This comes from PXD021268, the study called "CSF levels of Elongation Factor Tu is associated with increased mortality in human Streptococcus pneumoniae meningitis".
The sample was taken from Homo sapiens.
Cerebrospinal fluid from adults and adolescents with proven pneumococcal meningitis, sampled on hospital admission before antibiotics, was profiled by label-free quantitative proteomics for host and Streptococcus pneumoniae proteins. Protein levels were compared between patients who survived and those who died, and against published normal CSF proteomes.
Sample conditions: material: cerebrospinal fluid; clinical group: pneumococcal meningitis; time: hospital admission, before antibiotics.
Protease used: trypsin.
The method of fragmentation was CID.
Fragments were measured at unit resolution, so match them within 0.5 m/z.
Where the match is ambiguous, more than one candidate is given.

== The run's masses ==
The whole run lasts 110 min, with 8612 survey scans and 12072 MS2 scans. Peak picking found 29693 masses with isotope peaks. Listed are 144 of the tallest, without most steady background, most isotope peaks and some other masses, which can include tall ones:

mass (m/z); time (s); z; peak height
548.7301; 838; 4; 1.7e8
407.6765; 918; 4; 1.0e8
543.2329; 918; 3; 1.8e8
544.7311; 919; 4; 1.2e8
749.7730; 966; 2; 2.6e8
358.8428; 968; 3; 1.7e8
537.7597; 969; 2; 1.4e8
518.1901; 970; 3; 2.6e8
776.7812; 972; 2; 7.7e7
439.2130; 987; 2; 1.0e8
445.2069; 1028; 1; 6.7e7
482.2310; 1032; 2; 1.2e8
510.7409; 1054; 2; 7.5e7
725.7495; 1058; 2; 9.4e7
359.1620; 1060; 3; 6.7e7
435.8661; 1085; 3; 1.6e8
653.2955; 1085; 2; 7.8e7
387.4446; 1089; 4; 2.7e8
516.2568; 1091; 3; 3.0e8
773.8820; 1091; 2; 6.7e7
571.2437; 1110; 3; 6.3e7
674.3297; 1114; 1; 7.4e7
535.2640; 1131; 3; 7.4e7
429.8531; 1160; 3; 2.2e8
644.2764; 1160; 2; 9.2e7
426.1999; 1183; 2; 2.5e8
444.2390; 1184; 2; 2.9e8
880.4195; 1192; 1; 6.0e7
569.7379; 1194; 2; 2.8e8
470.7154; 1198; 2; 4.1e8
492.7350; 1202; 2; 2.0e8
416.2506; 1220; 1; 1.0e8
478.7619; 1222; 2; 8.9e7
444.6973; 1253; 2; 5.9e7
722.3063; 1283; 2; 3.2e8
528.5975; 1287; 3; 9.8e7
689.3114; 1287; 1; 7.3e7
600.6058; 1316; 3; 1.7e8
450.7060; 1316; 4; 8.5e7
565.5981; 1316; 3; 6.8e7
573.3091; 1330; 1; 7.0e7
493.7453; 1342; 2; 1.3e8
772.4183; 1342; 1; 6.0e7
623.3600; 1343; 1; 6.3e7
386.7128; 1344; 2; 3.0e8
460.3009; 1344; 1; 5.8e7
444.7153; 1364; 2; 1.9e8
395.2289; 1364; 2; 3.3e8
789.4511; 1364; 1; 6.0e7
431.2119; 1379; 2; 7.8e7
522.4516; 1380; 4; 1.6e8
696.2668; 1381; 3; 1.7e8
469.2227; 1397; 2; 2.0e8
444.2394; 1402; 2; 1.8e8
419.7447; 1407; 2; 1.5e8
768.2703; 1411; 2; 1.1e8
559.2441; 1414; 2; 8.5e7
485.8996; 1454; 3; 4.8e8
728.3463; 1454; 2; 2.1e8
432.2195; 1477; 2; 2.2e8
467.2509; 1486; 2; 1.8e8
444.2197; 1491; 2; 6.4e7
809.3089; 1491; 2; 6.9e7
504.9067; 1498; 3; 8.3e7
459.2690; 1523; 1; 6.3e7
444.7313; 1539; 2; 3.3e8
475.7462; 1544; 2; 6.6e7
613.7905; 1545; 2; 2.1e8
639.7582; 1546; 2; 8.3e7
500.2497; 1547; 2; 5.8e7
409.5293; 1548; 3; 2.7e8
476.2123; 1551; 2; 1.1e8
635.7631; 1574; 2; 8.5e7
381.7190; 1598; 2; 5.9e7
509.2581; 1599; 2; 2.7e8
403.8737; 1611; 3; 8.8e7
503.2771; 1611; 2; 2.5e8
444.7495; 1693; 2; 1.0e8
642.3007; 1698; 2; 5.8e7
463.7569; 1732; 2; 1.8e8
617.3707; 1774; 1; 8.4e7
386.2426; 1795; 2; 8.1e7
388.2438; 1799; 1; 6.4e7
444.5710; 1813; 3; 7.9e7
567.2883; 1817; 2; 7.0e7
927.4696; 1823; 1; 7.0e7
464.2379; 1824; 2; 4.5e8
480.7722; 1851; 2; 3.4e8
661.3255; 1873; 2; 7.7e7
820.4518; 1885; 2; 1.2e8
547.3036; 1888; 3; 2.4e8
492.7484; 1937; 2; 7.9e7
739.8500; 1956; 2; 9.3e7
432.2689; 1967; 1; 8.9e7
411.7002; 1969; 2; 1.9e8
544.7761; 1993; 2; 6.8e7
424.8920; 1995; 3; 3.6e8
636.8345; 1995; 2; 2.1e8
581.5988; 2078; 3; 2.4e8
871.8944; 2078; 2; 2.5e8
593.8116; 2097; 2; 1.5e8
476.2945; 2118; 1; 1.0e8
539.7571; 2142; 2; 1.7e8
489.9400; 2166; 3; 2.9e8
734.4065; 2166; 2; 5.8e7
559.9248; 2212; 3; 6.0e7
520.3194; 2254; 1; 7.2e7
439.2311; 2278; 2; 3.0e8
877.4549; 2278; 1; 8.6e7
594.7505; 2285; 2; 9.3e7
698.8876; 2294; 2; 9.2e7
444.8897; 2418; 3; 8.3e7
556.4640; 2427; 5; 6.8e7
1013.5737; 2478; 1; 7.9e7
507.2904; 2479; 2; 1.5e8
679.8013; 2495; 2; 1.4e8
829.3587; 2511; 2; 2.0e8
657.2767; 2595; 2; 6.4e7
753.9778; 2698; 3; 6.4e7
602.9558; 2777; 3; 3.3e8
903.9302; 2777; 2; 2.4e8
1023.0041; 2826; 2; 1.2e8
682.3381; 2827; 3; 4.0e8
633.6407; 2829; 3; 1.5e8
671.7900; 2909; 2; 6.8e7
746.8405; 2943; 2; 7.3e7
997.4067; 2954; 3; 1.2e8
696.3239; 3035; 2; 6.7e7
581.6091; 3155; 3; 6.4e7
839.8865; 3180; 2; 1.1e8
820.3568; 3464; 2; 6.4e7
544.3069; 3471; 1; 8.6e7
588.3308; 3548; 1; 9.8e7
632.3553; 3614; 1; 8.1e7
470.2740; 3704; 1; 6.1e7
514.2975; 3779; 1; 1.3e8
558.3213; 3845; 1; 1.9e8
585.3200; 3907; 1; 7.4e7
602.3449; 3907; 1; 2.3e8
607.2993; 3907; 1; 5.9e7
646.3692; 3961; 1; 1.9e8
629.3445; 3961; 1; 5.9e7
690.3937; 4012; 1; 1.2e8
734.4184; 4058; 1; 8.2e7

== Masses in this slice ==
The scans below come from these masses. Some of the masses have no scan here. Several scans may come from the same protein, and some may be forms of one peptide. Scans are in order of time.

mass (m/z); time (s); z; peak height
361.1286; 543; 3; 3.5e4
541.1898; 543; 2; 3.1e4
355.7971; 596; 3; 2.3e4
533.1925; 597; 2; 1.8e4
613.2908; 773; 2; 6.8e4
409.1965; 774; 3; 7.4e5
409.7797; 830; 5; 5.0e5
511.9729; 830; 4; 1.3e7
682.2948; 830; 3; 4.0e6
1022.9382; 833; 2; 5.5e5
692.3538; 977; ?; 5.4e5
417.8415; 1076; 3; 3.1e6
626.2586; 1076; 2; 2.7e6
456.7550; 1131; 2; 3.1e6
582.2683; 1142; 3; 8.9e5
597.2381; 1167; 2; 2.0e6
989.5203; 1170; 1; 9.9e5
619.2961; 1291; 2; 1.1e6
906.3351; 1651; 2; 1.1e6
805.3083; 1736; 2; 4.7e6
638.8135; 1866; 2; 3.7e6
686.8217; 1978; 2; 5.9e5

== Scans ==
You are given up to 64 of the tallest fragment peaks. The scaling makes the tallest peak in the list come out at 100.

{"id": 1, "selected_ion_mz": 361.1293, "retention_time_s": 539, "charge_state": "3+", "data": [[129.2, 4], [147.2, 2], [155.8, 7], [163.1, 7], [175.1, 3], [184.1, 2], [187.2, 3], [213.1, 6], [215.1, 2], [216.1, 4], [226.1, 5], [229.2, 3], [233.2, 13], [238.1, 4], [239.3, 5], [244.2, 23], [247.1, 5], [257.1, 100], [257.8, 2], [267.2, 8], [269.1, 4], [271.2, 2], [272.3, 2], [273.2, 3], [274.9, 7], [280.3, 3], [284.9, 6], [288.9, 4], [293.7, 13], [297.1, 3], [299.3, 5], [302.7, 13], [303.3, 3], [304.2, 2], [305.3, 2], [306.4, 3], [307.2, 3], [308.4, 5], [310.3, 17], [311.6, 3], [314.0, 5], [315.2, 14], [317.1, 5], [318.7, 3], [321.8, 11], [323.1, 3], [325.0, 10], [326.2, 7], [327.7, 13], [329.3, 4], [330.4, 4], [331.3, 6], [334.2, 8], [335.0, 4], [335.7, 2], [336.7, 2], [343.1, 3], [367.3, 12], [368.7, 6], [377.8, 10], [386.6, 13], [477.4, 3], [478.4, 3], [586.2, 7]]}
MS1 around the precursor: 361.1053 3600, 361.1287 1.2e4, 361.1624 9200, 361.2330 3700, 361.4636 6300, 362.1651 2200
Potential peptides:
* M(ox)HEGDEGPGH (99%)
Source protein: Protein S100-A9 (S100A9, P06702)
Peak assignments:
m/z 213.1: y2
m/z 310.3: y3
m/z 367.3: y4
m/z 586.2: b5
m/z 293.7: b5^2
m/z 386.6: b7^2
m/z 377.8: b7-18^2
m/z 257.1: a2

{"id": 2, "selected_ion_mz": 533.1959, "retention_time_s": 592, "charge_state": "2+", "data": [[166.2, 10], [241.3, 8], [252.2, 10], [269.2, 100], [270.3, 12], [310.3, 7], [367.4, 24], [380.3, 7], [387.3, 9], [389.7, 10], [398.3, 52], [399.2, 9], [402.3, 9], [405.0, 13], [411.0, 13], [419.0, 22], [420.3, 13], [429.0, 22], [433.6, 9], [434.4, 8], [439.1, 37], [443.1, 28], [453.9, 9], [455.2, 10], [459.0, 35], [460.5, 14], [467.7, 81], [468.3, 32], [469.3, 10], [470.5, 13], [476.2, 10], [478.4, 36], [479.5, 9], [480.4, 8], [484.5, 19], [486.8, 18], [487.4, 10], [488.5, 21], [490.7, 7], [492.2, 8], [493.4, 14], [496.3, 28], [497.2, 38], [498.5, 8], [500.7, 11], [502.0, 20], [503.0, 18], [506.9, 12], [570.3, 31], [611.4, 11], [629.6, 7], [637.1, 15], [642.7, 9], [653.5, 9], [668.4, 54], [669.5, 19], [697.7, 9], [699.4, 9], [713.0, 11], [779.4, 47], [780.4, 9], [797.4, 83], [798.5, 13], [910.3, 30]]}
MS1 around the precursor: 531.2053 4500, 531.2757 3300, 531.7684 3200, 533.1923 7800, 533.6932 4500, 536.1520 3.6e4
Relative to scan 1, the neutral mass is about 15.99 Da lighter. Shared peaks include that scan's y3 and y4. Moved by the same mass: that scan's b5 to 570.3.
Potential peptides:
* MHEGDEGPGH (90%)
Source protein: Protein S100-A9 (S100A9, P06702)
Peak assignments:
m/z 310.3: y3
m/z 367.4: y4
m/z 496.3: y5
m/z 611.4: y6
m/z 668.4: y7
m/z 797.4: y8
m/z 467.7: y9^2
m/z 269.2: b2
m/z 398.3: b3
m/z 455.2: b4
m/z 570.3: b5
m/z 699.4: b6
m/z 910.3: b9
m/z 380.3: b3-18
m/z 399.2: b3 iso1
m/z 669.5: y7 iso1
m/z 798.5: y8 iso1

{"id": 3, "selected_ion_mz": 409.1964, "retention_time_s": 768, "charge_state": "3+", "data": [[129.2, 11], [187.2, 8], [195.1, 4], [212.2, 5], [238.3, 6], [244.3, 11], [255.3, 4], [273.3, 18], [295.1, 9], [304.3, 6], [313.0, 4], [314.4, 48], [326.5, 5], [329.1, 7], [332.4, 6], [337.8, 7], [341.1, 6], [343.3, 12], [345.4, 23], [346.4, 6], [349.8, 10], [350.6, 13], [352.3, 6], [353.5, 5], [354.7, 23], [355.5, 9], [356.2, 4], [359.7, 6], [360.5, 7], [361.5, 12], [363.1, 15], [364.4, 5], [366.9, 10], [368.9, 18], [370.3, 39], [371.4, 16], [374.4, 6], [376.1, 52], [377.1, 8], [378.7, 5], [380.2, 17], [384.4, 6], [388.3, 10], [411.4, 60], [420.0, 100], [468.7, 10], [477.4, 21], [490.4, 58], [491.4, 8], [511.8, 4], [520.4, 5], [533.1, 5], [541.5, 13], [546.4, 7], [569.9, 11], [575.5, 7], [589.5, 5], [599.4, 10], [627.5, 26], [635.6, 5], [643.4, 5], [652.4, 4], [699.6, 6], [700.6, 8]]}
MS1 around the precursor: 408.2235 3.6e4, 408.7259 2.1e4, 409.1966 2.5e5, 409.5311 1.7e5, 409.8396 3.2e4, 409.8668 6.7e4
Potential peptides:
* SGKDPNHFRPA (99%)
Source protein: Serum amyloid A-1 protein (SAA1, P0DJI8)
Peak assignments:
m/z 187.2: y2
m/z 343.3: y3
m/z 490.4: y4
m/z 627.5: y5
m/z 314.4: y5^2
m/z 420.0: y7^2
m/z 477.4: y8^2
m/z 541.5: y9^2
m/z 361.5: y9^3
m/z 569.9: y10^2
m/z 273.3: b3
m/z 388.3: b4
m/z 599.4: b6
m/z 368.9: b7^2
m/z 520.4: b9^2
m/z 370.3: b4-18
m/z 491.4: y4 iso1

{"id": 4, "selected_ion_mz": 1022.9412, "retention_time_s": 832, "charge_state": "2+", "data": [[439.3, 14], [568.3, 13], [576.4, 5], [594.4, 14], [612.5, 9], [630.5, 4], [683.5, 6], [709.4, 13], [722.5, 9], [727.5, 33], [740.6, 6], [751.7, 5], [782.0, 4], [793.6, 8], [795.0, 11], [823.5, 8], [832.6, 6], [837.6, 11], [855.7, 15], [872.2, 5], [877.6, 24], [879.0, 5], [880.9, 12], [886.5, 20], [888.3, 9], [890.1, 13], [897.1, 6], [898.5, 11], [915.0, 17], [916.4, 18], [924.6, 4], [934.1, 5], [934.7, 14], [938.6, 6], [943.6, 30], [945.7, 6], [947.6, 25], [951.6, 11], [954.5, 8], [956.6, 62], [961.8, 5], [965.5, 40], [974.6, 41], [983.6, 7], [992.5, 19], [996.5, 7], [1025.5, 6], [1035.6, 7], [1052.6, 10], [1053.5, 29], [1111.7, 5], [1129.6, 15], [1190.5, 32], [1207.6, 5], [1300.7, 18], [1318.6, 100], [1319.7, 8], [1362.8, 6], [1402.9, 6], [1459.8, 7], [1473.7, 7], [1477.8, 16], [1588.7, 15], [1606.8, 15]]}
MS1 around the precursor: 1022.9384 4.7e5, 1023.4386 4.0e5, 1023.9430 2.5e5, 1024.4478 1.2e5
Potential peptides:
* HEGDEGPGHHHKPGLGEGTP (99%)
Source protein: Protein S100-A9 (S100A9, P06702)
Peak assignments:
m/z 630.5: y7
m/z 727.5: y8
m/z 855.7: y9
m/z 992.5: y10
m/z 1129.6: y11
m/z 1477.8: y15
m/z 1606.8: y16
m/z 890.1: y18^2
m/z 954.5: y19^2
m/z 439.3: b4
m/z 568.3: b5
m/z 722.5: b7
m/z 916.4: b9
m/z 1053.5: b10
m/z 1190.5: b11
m/z 1318.6: b12
m/z 793.6: b15^2
m/z 886.5: b17^2
m/z 915.0: b18^2
m/z 965.5: b19^2
m/z 612.5: y7-18
m/z 709.4: y8-18
m/z 974.6: y10-18
m/z 1111.7: y11-18
m/z 1402.9: y14-18
m/z 1459.8: y15-18
m/z 1588.7: y16-18
m/z 795.0: y16-18^2
m/z 898.5: b9-18
m/z 1035.6: b10-18
m/z 1300.7: b12-18
m/z 956.6: b19-18^2
m/z 1025.5: a10
m/z 1319.7: b12 iso1

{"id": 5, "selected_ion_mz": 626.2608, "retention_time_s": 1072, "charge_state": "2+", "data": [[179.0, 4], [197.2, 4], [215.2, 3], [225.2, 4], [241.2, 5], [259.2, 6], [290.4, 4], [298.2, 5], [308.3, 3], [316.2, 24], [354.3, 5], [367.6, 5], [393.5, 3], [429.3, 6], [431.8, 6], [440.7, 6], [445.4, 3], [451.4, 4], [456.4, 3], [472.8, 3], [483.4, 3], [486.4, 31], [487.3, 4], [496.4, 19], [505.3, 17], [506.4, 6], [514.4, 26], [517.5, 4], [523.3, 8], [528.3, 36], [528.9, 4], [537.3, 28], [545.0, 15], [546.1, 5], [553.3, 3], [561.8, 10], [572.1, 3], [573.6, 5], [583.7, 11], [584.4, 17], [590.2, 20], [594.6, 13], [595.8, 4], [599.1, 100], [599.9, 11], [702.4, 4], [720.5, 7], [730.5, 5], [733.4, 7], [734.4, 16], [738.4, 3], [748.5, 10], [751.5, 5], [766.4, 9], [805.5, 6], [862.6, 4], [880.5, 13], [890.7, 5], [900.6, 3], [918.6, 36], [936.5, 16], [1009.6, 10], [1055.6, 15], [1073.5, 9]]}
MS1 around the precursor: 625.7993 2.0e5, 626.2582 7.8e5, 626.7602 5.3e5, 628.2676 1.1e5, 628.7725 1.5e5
Potential peptides:
* ELEEQHGIHC(cam) (99%)
Source protein: Transaldolase (TALDO1, P37837)
Peak assignments:
m/z 179.0: y1
m/z 316.2: y2
m/z 429.3: y3
m/z 486.4: y4
m/z 751.5: y6
m/z 880.5: y7
m/z 1009.6: y8
m/z 505.3: y8^2
m/z 561.8: y9^2
m/z 766.4: b6
m/z 936.5: b8
m/z 1073.5: b9
m/z 537.3: b9^2
m/z 298.2: y2-18
m/z 733.4: y6-18
m/z 734.4: y6-17
m/z 862.6: y7-18
m/z 496.4: y8-18^2
m/z 225.2: b2-18
m/z 354.3: b3-18
m/z 483.4: b4-18
m/z 748.5: b6-18
m/z 805.5: b7-18
m/z 918.6: b8-18
m/z 1055.6: b9-18
m/z 215.2: a2
m/z 738.4: a6
m/z 487.3: y4 iso1

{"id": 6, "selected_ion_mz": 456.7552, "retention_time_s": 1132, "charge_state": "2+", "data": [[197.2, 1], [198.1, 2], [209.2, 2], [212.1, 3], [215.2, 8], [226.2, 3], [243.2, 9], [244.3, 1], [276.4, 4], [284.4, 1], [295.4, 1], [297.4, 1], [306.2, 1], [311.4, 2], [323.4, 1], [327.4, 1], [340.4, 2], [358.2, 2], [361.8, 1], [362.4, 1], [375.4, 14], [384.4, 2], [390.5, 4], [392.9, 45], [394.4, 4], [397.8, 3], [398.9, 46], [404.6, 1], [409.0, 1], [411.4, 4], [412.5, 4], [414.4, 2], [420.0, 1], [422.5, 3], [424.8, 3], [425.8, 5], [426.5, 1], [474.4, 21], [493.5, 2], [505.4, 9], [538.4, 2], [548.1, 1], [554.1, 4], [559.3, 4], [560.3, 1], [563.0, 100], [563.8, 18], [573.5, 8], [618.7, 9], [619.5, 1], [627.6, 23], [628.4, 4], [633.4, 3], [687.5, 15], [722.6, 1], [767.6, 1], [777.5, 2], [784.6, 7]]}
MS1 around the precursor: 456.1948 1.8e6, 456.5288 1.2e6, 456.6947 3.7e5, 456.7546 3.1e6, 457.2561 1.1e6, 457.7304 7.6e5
Potential peptides:
* (cam)-APNVVVTR (80%)
* none of these (20%)
Source protein: Rho GDP-dissociation inhibitor 2 (ARHGDIB, P52566), if the peptide is right
Peak assignments:
m/z 276.4: y2
m/z 375.4: y3
m/z 474.4: y4
m/z 573.5: y5
m/z 687.5: y6
m/z 784.6: y7
m/z 392.9: y7^2
m/z 226.2: b2
m/z 538.4: b5
m/z 411.4: a4

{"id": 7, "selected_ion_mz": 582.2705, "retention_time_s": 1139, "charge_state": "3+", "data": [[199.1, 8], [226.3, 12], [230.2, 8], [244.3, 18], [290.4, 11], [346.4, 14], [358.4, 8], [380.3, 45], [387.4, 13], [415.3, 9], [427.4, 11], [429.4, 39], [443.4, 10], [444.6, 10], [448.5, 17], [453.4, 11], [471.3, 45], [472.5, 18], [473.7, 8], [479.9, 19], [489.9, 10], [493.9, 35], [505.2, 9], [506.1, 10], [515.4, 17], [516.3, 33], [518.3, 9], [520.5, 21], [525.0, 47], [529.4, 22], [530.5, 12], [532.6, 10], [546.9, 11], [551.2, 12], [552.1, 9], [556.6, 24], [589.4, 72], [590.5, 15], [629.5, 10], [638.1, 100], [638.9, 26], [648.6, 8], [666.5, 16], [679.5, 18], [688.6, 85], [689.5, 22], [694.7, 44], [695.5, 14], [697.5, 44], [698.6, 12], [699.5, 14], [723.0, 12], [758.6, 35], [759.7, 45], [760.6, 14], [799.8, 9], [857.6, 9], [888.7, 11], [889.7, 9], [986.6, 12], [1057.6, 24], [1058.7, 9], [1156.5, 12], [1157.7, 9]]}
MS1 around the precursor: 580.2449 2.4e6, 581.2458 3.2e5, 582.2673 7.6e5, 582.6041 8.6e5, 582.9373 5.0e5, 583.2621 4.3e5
Potential peptides:
* NNISC(cam)VERGWSTPPK (90%)
Source protein: Complement factor H-related protein 1 (CFHR1, Q03591) (or a close relative)
Peak assignments:
m/z 244.3: y2
m/z 529.4: y5
m/z 358.4: y6^2
m/z 1057.6: y9
m/z 429.4: b4
m/z 589.4: b5
m/z 688.6: b6
m/z 226.3: y2-18
m/z 697.5: y6-18
m/z 590.5: b5 iso1
m/z 689.5: b6 iso1
m/z 698.6: y6-18 iso1
m/z 1058.7: y9 iso1

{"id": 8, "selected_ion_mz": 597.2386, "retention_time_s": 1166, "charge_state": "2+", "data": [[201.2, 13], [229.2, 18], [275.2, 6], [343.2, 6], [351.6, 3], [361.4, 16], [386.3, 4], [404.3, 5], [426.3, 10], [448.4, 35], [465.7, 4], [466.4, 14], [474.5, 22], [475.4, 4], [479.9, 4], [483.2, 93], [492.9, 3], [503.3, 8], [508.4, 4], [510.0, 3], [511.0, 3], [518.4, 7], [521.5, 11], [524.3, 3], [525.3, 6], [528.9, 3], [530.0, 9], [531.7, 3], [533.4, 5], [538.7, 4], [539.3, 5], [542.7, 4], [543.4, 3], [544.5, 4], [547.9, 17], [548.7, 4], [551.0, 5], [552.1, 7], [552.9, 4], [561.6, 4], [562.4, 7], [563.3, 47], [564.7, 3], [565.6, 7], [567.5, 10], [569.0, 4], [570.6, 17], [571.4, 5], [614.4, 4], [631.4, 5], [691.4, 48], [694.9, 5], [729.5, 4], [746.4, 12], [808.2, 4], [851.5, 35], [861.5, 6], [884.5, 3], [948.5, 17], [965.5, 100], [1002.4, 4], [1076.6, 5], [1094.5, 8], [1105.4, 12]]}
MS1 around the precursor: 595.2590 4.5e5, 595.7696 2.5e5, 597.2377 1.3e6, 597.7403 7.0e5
Potential peptides:
* VENC(cam)QDSWR (99%)
Source protein: 6-phosphogluconate dehydrogenase, decarboxylating (PGD, P52209)
Peak assignments:
m/z 361.4: y2
m/z 448.4: y3
m/z 563.3: y4
m/z 691.4: y5
m/z 851.5: y6
m/z 426.3: y6^2
m/z 965.5: y7
m/z 483.2: y7^2
m/z 1094.5: y8
m/z 547.9: y8^2
m/z 229.2: b2
m/z 343.2: b3
m/z 503.3: b4
m/z 631.4: b5
m/z 746.4: b6
m/z 948.5: y7-17
m/z 474.5: y7-18^2
m/z 1076.6: y8-18
m/z 614.4: b5-17
m/z 1002.4: b8-17
m/z 201.2: a2

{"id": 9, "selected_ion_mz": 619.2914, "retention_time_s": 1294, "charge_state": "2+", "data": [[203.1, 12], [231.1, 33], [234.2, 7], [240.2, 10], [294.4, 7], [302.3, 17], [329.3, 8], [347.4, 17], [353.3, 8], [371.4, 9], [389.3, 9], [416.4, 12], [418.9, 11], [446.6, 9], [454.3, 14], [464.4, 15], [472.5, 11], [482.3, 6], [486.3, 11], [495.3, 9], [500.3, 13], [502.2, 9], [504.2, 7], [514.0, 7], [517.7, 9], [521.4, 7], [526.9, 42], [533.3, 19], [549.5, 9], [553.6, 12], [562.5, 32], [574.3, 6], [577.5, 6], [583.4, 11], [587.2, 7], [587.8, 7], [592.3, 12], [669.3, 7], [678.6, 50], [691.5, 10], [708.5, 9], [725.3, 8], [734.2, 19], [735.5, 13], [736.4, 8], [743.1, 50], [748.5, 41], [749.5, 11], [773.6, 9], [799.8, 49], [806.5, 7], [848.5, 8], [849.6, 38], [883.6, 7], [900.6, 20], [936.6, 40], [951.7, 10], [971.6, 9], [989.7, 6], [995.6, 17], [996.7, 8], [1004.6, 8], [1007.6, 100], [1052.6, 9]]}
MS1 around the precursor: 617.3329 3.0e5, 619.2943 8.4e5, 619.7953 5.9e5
Potential peptides:
* TEASTGNMVISK (99%)
Source protein: Olfactomedin-4 (OLFM4, Q6UX06)
Peak assignments:
m/z 234.2: y2
m/z 347.4: y3
m/z 577.5: y5
m/z 691.5: y6
m/z 748.5: y7
m/z 849.6: y8
m/z 936.6: y9
m/z 1007.6: y10
m/z 231.1: b2
m/z 302.3: b3
m/z 389.3: b4
m/z 1004.6: b10
m/z 329.3: y3-18
m/z 989.7: y10-18
m/z 203.1: a2
m/z 749.5: y7 iso1

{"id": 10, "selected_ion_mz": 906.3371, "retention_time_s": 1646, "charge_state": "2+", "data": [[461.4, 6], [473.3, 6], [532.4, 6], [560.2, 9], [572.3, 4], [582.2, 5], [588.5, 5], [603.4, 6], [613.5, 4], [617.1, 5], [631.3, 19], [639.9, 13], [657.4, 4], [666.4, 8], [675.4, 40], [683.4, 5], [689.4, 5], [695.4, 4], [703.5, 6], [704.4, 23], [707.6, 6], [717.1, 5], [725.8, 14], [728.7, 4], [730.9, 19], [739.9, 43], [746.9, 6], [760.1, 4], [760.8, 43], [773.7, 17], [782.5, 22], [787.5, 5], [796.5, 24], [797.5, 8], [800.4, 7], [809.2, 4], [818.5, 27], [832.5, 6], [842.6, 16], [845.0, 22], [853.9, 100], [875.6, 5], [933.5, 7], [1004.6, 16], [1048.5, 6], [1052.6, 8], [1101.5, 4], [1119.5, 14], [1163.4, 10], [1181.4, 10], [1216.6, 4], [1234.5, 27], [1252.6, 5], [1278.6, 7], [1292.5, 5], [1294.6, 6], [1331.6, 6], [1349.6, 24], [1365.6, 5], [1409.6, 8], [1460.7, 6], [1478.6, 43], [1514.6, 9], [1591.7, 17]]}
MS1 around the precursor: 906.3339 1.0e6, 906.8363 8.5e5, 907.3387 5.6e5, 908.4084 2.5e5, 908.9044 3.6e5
Potential peptides:
* APEPHVEEDDDDELDS (99%)
Source protein: Rho GDP-dissociation inhibitor 2 (ARHGDIB, P52566)
Peak assignments:
m/z 1181.4: y10
m/z 1514.6: y13
m/z 532.4: b5
m/z 631.3: b6
m/z 1004.6: b9
m/z 1119.5: b10
m/z 1234.5: b11
m/z 1349.6: b12
m/z 675.4: b12^2
m/z 1478.6: b13
m/z 739.9: b13^2
m/z 1591.7: b14
m/z 796.5: b14^2
m/z 853.9: b15^2
m/z 1163.4: y10-18
m/z 1101.5: b10-18
m/z 1216.6: b11-18
m/z 1331.6: b12-18
m/z 1460.7: b13-18
m/z 845.0: b15-18^2
m/z 603.4: a6
m/z 560.2: y5-18 or b10^2

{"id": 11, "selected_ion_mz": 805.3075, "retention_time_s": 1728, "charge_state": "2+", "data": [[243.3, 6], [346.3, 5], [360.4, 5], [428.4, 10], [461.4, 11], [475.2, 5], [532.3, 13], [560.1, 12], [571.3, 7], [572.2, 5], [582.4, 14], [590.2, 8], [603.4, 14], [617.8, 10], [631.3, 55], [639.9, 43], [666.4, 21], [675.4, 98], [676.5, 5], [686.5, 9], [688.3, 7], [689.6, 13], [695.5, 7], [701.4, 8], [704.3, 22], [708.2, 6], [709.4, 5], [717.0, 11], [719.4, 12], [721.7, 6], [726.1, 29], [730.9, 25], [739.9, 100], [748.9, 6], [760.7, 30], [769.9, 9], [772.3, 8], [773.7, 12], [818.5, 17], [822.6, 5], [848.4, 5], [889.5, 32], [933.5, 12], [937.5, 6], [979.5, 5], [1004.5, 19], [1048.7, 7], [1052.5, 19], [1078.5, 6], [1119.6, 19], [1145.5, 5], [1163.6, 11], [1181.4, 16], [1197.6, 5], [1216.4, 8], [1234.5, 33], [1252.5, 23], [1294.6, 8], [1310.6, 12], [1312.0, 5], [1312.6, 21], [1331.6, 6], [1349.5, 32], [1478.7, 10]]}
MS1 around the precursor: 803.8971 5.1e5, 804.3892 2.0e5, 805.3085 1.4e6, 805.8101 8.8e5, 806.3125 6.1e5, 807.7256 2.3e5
Against scan 10, this peptide measures about 202.06 Da lighter. Shared peaks include that scan's b6, b9, b10, b11, b12, b12^2, b13 and b13^2. Shifted by that mass: scan 10's y10 to 979.5 (y8 here), y13 to 1312.6 (y11 here).
Potential peptides:
* APEPHVEEDDDDEL (99%)
Source protein: Rho GDP-dissociation inhibitor 2 (ARHGDIB, P52566)
Peak assignments:
m/z 979.5: y8
m/z 1078.5: y9
m/z 1312.6: y11
m/z 769.9: y13^2
m/z 532.3: b5
m/z 631.3: b6
m/z 760.7: b7
m/z 889.5: b8
m/z 1004.5: b9
m/z 1119.6: b10
m/z 1234.5: b11
m/z 617.8: b11^2
m/z 1349.5: b12
m/z 675.4: b12^2
m/z 1478.7: b13
m/z 739.9: b13^2
m/z 243.3: y2-18
m/z 704.3: y6-17
m/z 1197.6: y10-18
m/z 1294.6: y11-18
m/z 1216.4: b11-18
m/z 1331.6: b12-18
m/z 603.4: a6

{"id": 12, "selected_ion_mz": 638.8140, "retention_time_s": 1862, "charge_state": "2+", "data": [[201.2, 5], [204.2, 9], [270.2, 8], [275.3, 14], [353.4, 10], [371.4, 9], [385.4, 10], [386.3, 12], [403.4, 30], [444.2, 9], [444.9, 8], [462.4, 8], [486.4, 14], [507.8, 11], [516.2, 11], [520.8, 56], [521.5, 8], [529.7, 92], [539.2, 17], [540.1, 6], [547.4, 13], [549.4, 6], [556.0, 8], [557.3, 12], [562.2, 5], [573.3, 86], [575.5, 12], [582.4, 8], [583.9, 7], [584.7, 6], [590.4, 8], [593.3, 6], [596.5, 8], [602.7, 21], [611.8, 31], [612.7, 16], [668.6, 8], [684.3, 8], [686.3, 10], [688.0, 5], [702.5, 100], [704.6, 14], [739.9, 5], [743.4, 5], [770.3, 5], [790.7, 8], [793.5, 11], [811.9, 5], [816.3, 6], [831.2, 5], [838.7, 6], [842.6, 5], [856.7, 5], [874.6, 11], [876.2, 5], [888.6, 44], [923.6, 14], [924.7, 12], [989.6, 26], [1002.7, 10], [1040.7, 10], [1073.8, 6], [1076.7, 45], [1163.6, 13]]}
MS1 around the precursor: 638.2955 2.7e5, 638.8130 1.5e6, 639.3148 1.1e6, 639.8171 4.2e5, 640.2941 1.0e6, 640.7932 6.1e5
Potential peptides:
* LSSTWEGIQAGK (99%)
Source protein: Transaldolase (TALDO1, P37837)
Peak assignments:
m/z 204.2: y2
m/z 275.3: y3
m/z 403.4: y4
m/z 573.3: y6
m/z 702.5: y7
m/z 888.6: y8
m/z 444.9: y8^2
m/z 989.6: y9
m/z 1076.7: y10
m/z 539.2: y10^2
m/z 1163.6: y11
m/z 582.4: y11^2
m/z 201.2: b2
m/z 575.5: b5
m/z 704.6: b6
m/z 874.6: b8
m/z 1002.7: b9
m/z 1073.8: b10
m/z 385.4: y4-18
m/z 386.3: y4-17
m/z 684.3: y7-18
m/z 270.2: b3-18
m/z 371.4: b4-18
m/z 557.3: b5-18
m/z 686.3: b6-18
m/z 743.4: b7-18
m/z 856.7: b8-18
m/z 547.4: a5

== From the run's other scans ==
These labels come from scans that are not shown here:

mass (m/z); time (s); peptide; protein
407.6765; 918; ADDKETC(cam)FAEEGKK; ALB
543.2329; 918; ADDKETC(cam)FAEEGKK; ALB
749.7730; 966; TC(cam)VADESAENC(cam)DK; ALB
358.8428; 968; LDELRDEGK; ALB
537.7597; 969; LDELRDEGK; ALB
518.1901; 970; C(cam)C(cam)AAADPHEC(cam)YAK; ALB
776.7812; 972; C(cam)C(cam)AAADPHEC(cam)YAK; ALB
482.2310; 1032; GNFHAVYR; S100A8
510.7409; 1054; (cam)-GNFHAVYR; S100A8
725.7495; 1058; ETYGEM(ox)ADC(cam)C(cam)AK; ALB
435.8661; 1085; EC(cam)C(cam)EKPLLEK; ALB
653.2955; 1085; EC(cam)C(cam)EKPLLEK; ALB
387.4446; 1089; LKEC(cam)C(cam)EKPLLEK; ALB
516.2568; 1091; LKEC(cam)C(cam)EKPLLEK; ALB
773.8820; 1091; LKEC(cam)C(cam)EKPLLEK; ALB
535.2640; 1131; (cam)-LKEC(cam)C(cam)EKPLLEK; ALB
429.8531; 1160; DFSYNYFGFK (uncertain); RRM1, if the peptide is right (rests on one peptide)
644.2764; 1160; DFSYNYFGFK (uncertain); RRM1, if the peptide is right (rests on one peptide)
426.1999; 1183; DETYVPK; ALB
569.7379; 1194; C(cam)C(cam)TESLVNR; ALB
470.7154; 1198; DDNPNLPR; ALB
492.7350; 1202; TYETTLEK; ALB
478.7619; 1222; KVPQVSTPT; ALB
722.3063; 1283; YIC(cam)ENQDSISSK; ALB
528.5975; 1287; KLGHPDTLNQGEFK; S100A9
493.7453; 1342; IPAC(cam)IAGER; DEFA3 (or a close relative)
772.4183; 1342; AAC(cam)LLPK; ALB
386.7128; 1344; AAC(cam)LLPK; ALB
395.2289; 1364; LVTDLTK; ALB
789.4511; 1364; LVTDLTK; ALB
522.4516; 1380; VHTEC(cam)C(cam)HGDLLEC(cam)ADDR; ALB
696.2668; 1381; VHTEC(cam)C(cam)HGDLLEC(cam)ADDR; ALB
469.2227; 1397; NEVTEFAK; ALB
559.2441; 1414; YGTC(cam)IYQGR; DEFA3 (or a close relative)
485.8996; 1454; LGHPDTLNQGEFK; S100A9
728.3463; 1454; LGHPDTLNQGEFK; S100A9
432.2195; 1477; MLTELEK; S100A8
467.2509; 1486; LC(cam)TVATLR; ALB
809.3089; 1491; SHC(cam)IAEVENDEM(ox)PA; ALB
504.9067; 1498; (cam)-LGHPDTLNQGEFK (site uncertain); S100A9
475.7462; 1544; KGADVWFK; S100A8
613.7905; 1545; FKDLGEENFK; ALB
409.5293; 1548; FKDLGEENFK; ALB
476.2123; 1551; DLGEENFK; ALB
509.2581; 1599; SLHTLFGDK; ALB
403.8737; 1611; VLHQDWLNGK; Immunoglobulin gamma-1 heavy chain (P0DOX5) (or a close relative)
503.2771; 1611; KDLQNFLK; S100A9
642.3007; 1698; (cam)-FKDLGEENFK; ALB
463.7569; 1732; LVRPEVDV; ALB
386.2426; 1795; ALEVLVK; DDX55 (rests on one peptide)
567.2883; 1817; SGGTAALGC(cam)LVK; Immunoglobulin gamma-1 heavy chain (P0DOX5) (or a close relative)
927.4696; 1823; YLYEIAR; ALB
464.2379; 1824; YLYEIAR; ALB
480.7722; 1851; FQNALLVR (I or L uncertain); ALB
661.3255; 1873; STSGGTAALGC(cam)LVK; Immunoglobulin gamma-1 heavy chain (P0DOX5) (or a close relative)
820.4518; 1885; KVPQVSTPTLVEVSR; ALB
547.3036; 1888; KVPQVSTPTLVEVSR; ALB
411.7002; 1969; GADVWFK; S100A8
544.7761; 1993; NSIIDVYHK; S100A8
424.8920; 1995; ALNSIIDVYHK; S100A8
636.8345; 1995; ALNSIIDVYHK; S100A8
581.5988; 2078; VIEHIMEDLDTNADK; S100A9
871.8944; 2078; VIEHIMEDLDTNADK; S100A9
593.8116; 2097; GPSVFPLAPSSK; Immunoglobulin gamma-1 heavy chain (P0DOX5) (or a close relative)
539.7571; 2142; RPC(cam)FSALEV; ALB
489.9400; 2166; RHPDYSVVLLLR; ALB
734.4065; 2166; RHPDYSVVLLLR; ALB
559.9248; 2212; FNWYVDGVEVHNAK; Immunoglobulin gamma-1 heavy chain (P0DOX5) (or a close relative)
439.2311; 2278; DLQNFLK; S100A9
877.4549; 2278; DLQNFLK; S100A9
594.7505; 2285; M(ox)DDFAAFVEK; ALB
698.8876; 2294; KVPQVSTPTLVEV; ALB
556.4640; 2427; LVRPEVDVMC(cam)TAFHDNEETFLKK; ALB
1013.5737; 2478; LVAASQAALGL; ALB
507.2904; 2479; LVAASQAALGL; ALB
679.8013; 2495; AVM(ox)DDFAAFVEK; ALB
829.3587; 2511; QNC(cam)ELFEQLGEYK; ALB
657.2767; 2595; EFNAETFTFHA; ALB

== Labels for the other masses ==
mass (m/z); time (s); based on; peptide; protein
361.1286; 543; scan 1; M(ox)HEGDEGPGH; S100A9
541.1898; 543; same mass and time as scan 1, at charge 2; M(ox)HEGDEGPGH; S100A9
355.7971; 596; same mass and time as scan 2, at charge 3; MHEGDEGPGH; S100A9
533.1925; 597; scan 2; MHEGDEGPGH; S100A9
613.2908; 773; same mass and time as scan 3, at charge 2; SGKDPNHFRPA; SAA1
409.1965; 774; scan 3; SGKDPNHFRPA; SAA1
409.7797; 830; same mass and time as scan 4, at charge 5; HEGDEGPGHHHKPGLGEGTP; S100A9
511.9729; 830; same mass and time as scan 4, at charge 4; HEGDEGPGHHHKPGLGEGTP; S100A9
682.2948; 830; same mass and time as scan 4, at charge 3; HEGDEGPGHHHKPGLGEGTP; S100A9
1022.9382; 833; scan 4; HEGDEGPGHHHKPGLGEGTP; S100A9
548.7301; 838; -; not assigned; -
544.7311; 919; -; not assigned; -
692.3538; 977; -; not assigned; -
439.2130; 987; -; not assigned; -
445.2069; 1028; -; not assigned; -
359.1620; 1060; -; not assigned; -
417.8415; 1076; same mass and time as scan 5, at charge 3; ELEEQHGIHC(cam); TALDO1
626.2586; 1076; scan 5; ELEEQHGIHC(cam); TALDO1
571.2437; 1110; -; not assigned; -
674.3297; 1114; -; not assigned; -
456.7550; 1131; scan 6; (cam)-APNVVVTR (uncertain); ARHGDIB, if the peptide is right
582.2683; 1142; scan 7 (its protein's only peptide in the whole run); NNISC(cam)VERGWSTPPK; CFHR1 (or a close relative) (rests on one peptide)
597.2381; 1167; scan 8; VENC(cam)QDSWR; PGD
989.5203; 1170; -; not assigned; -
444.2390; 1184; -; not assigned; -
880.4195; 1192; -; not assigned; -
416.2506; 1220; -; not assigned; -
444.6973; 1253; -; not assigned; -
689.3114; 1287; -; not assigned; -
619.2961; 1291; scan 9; TEASTGNMVISK; OLFM4
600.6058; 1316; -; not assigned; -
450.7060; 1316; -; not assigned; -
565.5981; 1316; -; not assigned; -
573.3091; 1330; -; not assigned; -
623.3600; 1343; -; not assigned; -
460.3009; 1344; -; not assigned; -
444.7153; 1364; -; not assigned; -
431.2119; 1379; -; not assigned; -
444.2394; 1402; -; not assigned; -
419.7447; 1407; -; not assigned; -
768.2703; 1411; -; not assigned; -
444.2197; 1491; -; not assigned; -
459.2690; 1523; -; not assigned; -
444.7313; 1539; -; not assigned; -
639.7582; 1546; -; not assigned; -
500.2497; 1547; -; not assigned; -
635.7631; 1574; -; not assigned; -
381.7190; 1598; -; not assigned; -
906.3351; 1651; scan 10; APEPHVEEDDDDELDS; ARHGDIB
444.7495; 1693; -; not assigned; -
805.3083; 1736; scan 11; APEPHVEEDDDDEL; ARHGDIB
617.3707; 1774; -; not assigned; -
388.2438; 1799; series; likely an ethoxylated polymer, one of a series with steps of C2H4O; -
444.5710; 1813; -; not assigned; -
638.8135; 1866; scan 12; LSSTWEGIQAGK; TALDO1
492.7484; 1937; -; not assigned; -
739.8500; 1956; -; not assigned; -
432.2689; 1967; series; likely an ethoxylated polymer, one of a series with steps of C2H4O; -
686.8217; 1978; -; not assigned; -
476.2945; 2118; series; likely an ethoxylated polymer, one of a series with steps of C2H4O; -
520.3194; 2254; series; likely an ethoxylated polymer, one of a series with steps of C2H4O; -
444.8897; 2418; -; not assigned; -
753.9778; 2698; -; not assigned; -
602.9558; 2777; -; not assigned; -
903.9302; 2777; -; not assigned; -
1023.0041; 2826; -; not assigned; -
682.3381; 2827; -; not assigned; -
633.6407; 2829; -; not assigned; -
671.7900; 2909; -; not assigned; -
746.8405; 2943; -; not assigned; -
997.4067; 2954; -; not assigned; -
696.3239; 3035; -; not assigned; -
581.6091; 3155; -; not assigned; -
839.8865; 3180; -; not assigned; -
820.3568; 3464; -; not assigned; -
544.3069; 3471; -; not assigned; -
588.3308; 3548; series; likely an ethoxylated polymer, one of a series with steps of C2H4O; -
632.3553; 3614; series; likely an ethoxylated polymer, one of a series with steps of C2H4O; -
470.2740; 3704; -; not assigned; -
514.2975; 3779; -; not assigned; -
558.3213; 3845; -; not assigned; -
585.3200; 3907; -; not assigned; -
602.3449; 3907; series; likely an ethoxylated polymer, one of a series with steps of C2H4O; -
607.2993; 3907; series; likely an ethoxylated polymer, one of a series with steps of C2H4O; -
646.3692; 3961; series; likely an ethoxylated polymer, one of a series with steps of C2H4O; -
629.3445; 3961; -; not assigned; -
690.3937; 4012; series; likely an ethoxylated polymer, one of a series with steps of C2H4O; -
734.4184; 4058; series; likely an ethoxylated polymer, one of a series with steps of C2H4O; -

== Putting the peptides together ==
- Scans 1, 2 and 4: 2 peptides of Protein S100-A9 (S100A9, P06702). These scans cover residues 94-114 of its 114 residues.
- Scans 5 and 12: 2 peptides of Transaldolase (TALDO1, P37837). These scans cover residues 143-164 of its 337 residues.
- Scans 10 and 11: 2 peptides of Rho GDP-dissociation inhibitor 2 (ARHGDIB, P52566). These scans cover residues 5-20 of its 201 residues. Scan 6 may belong here too.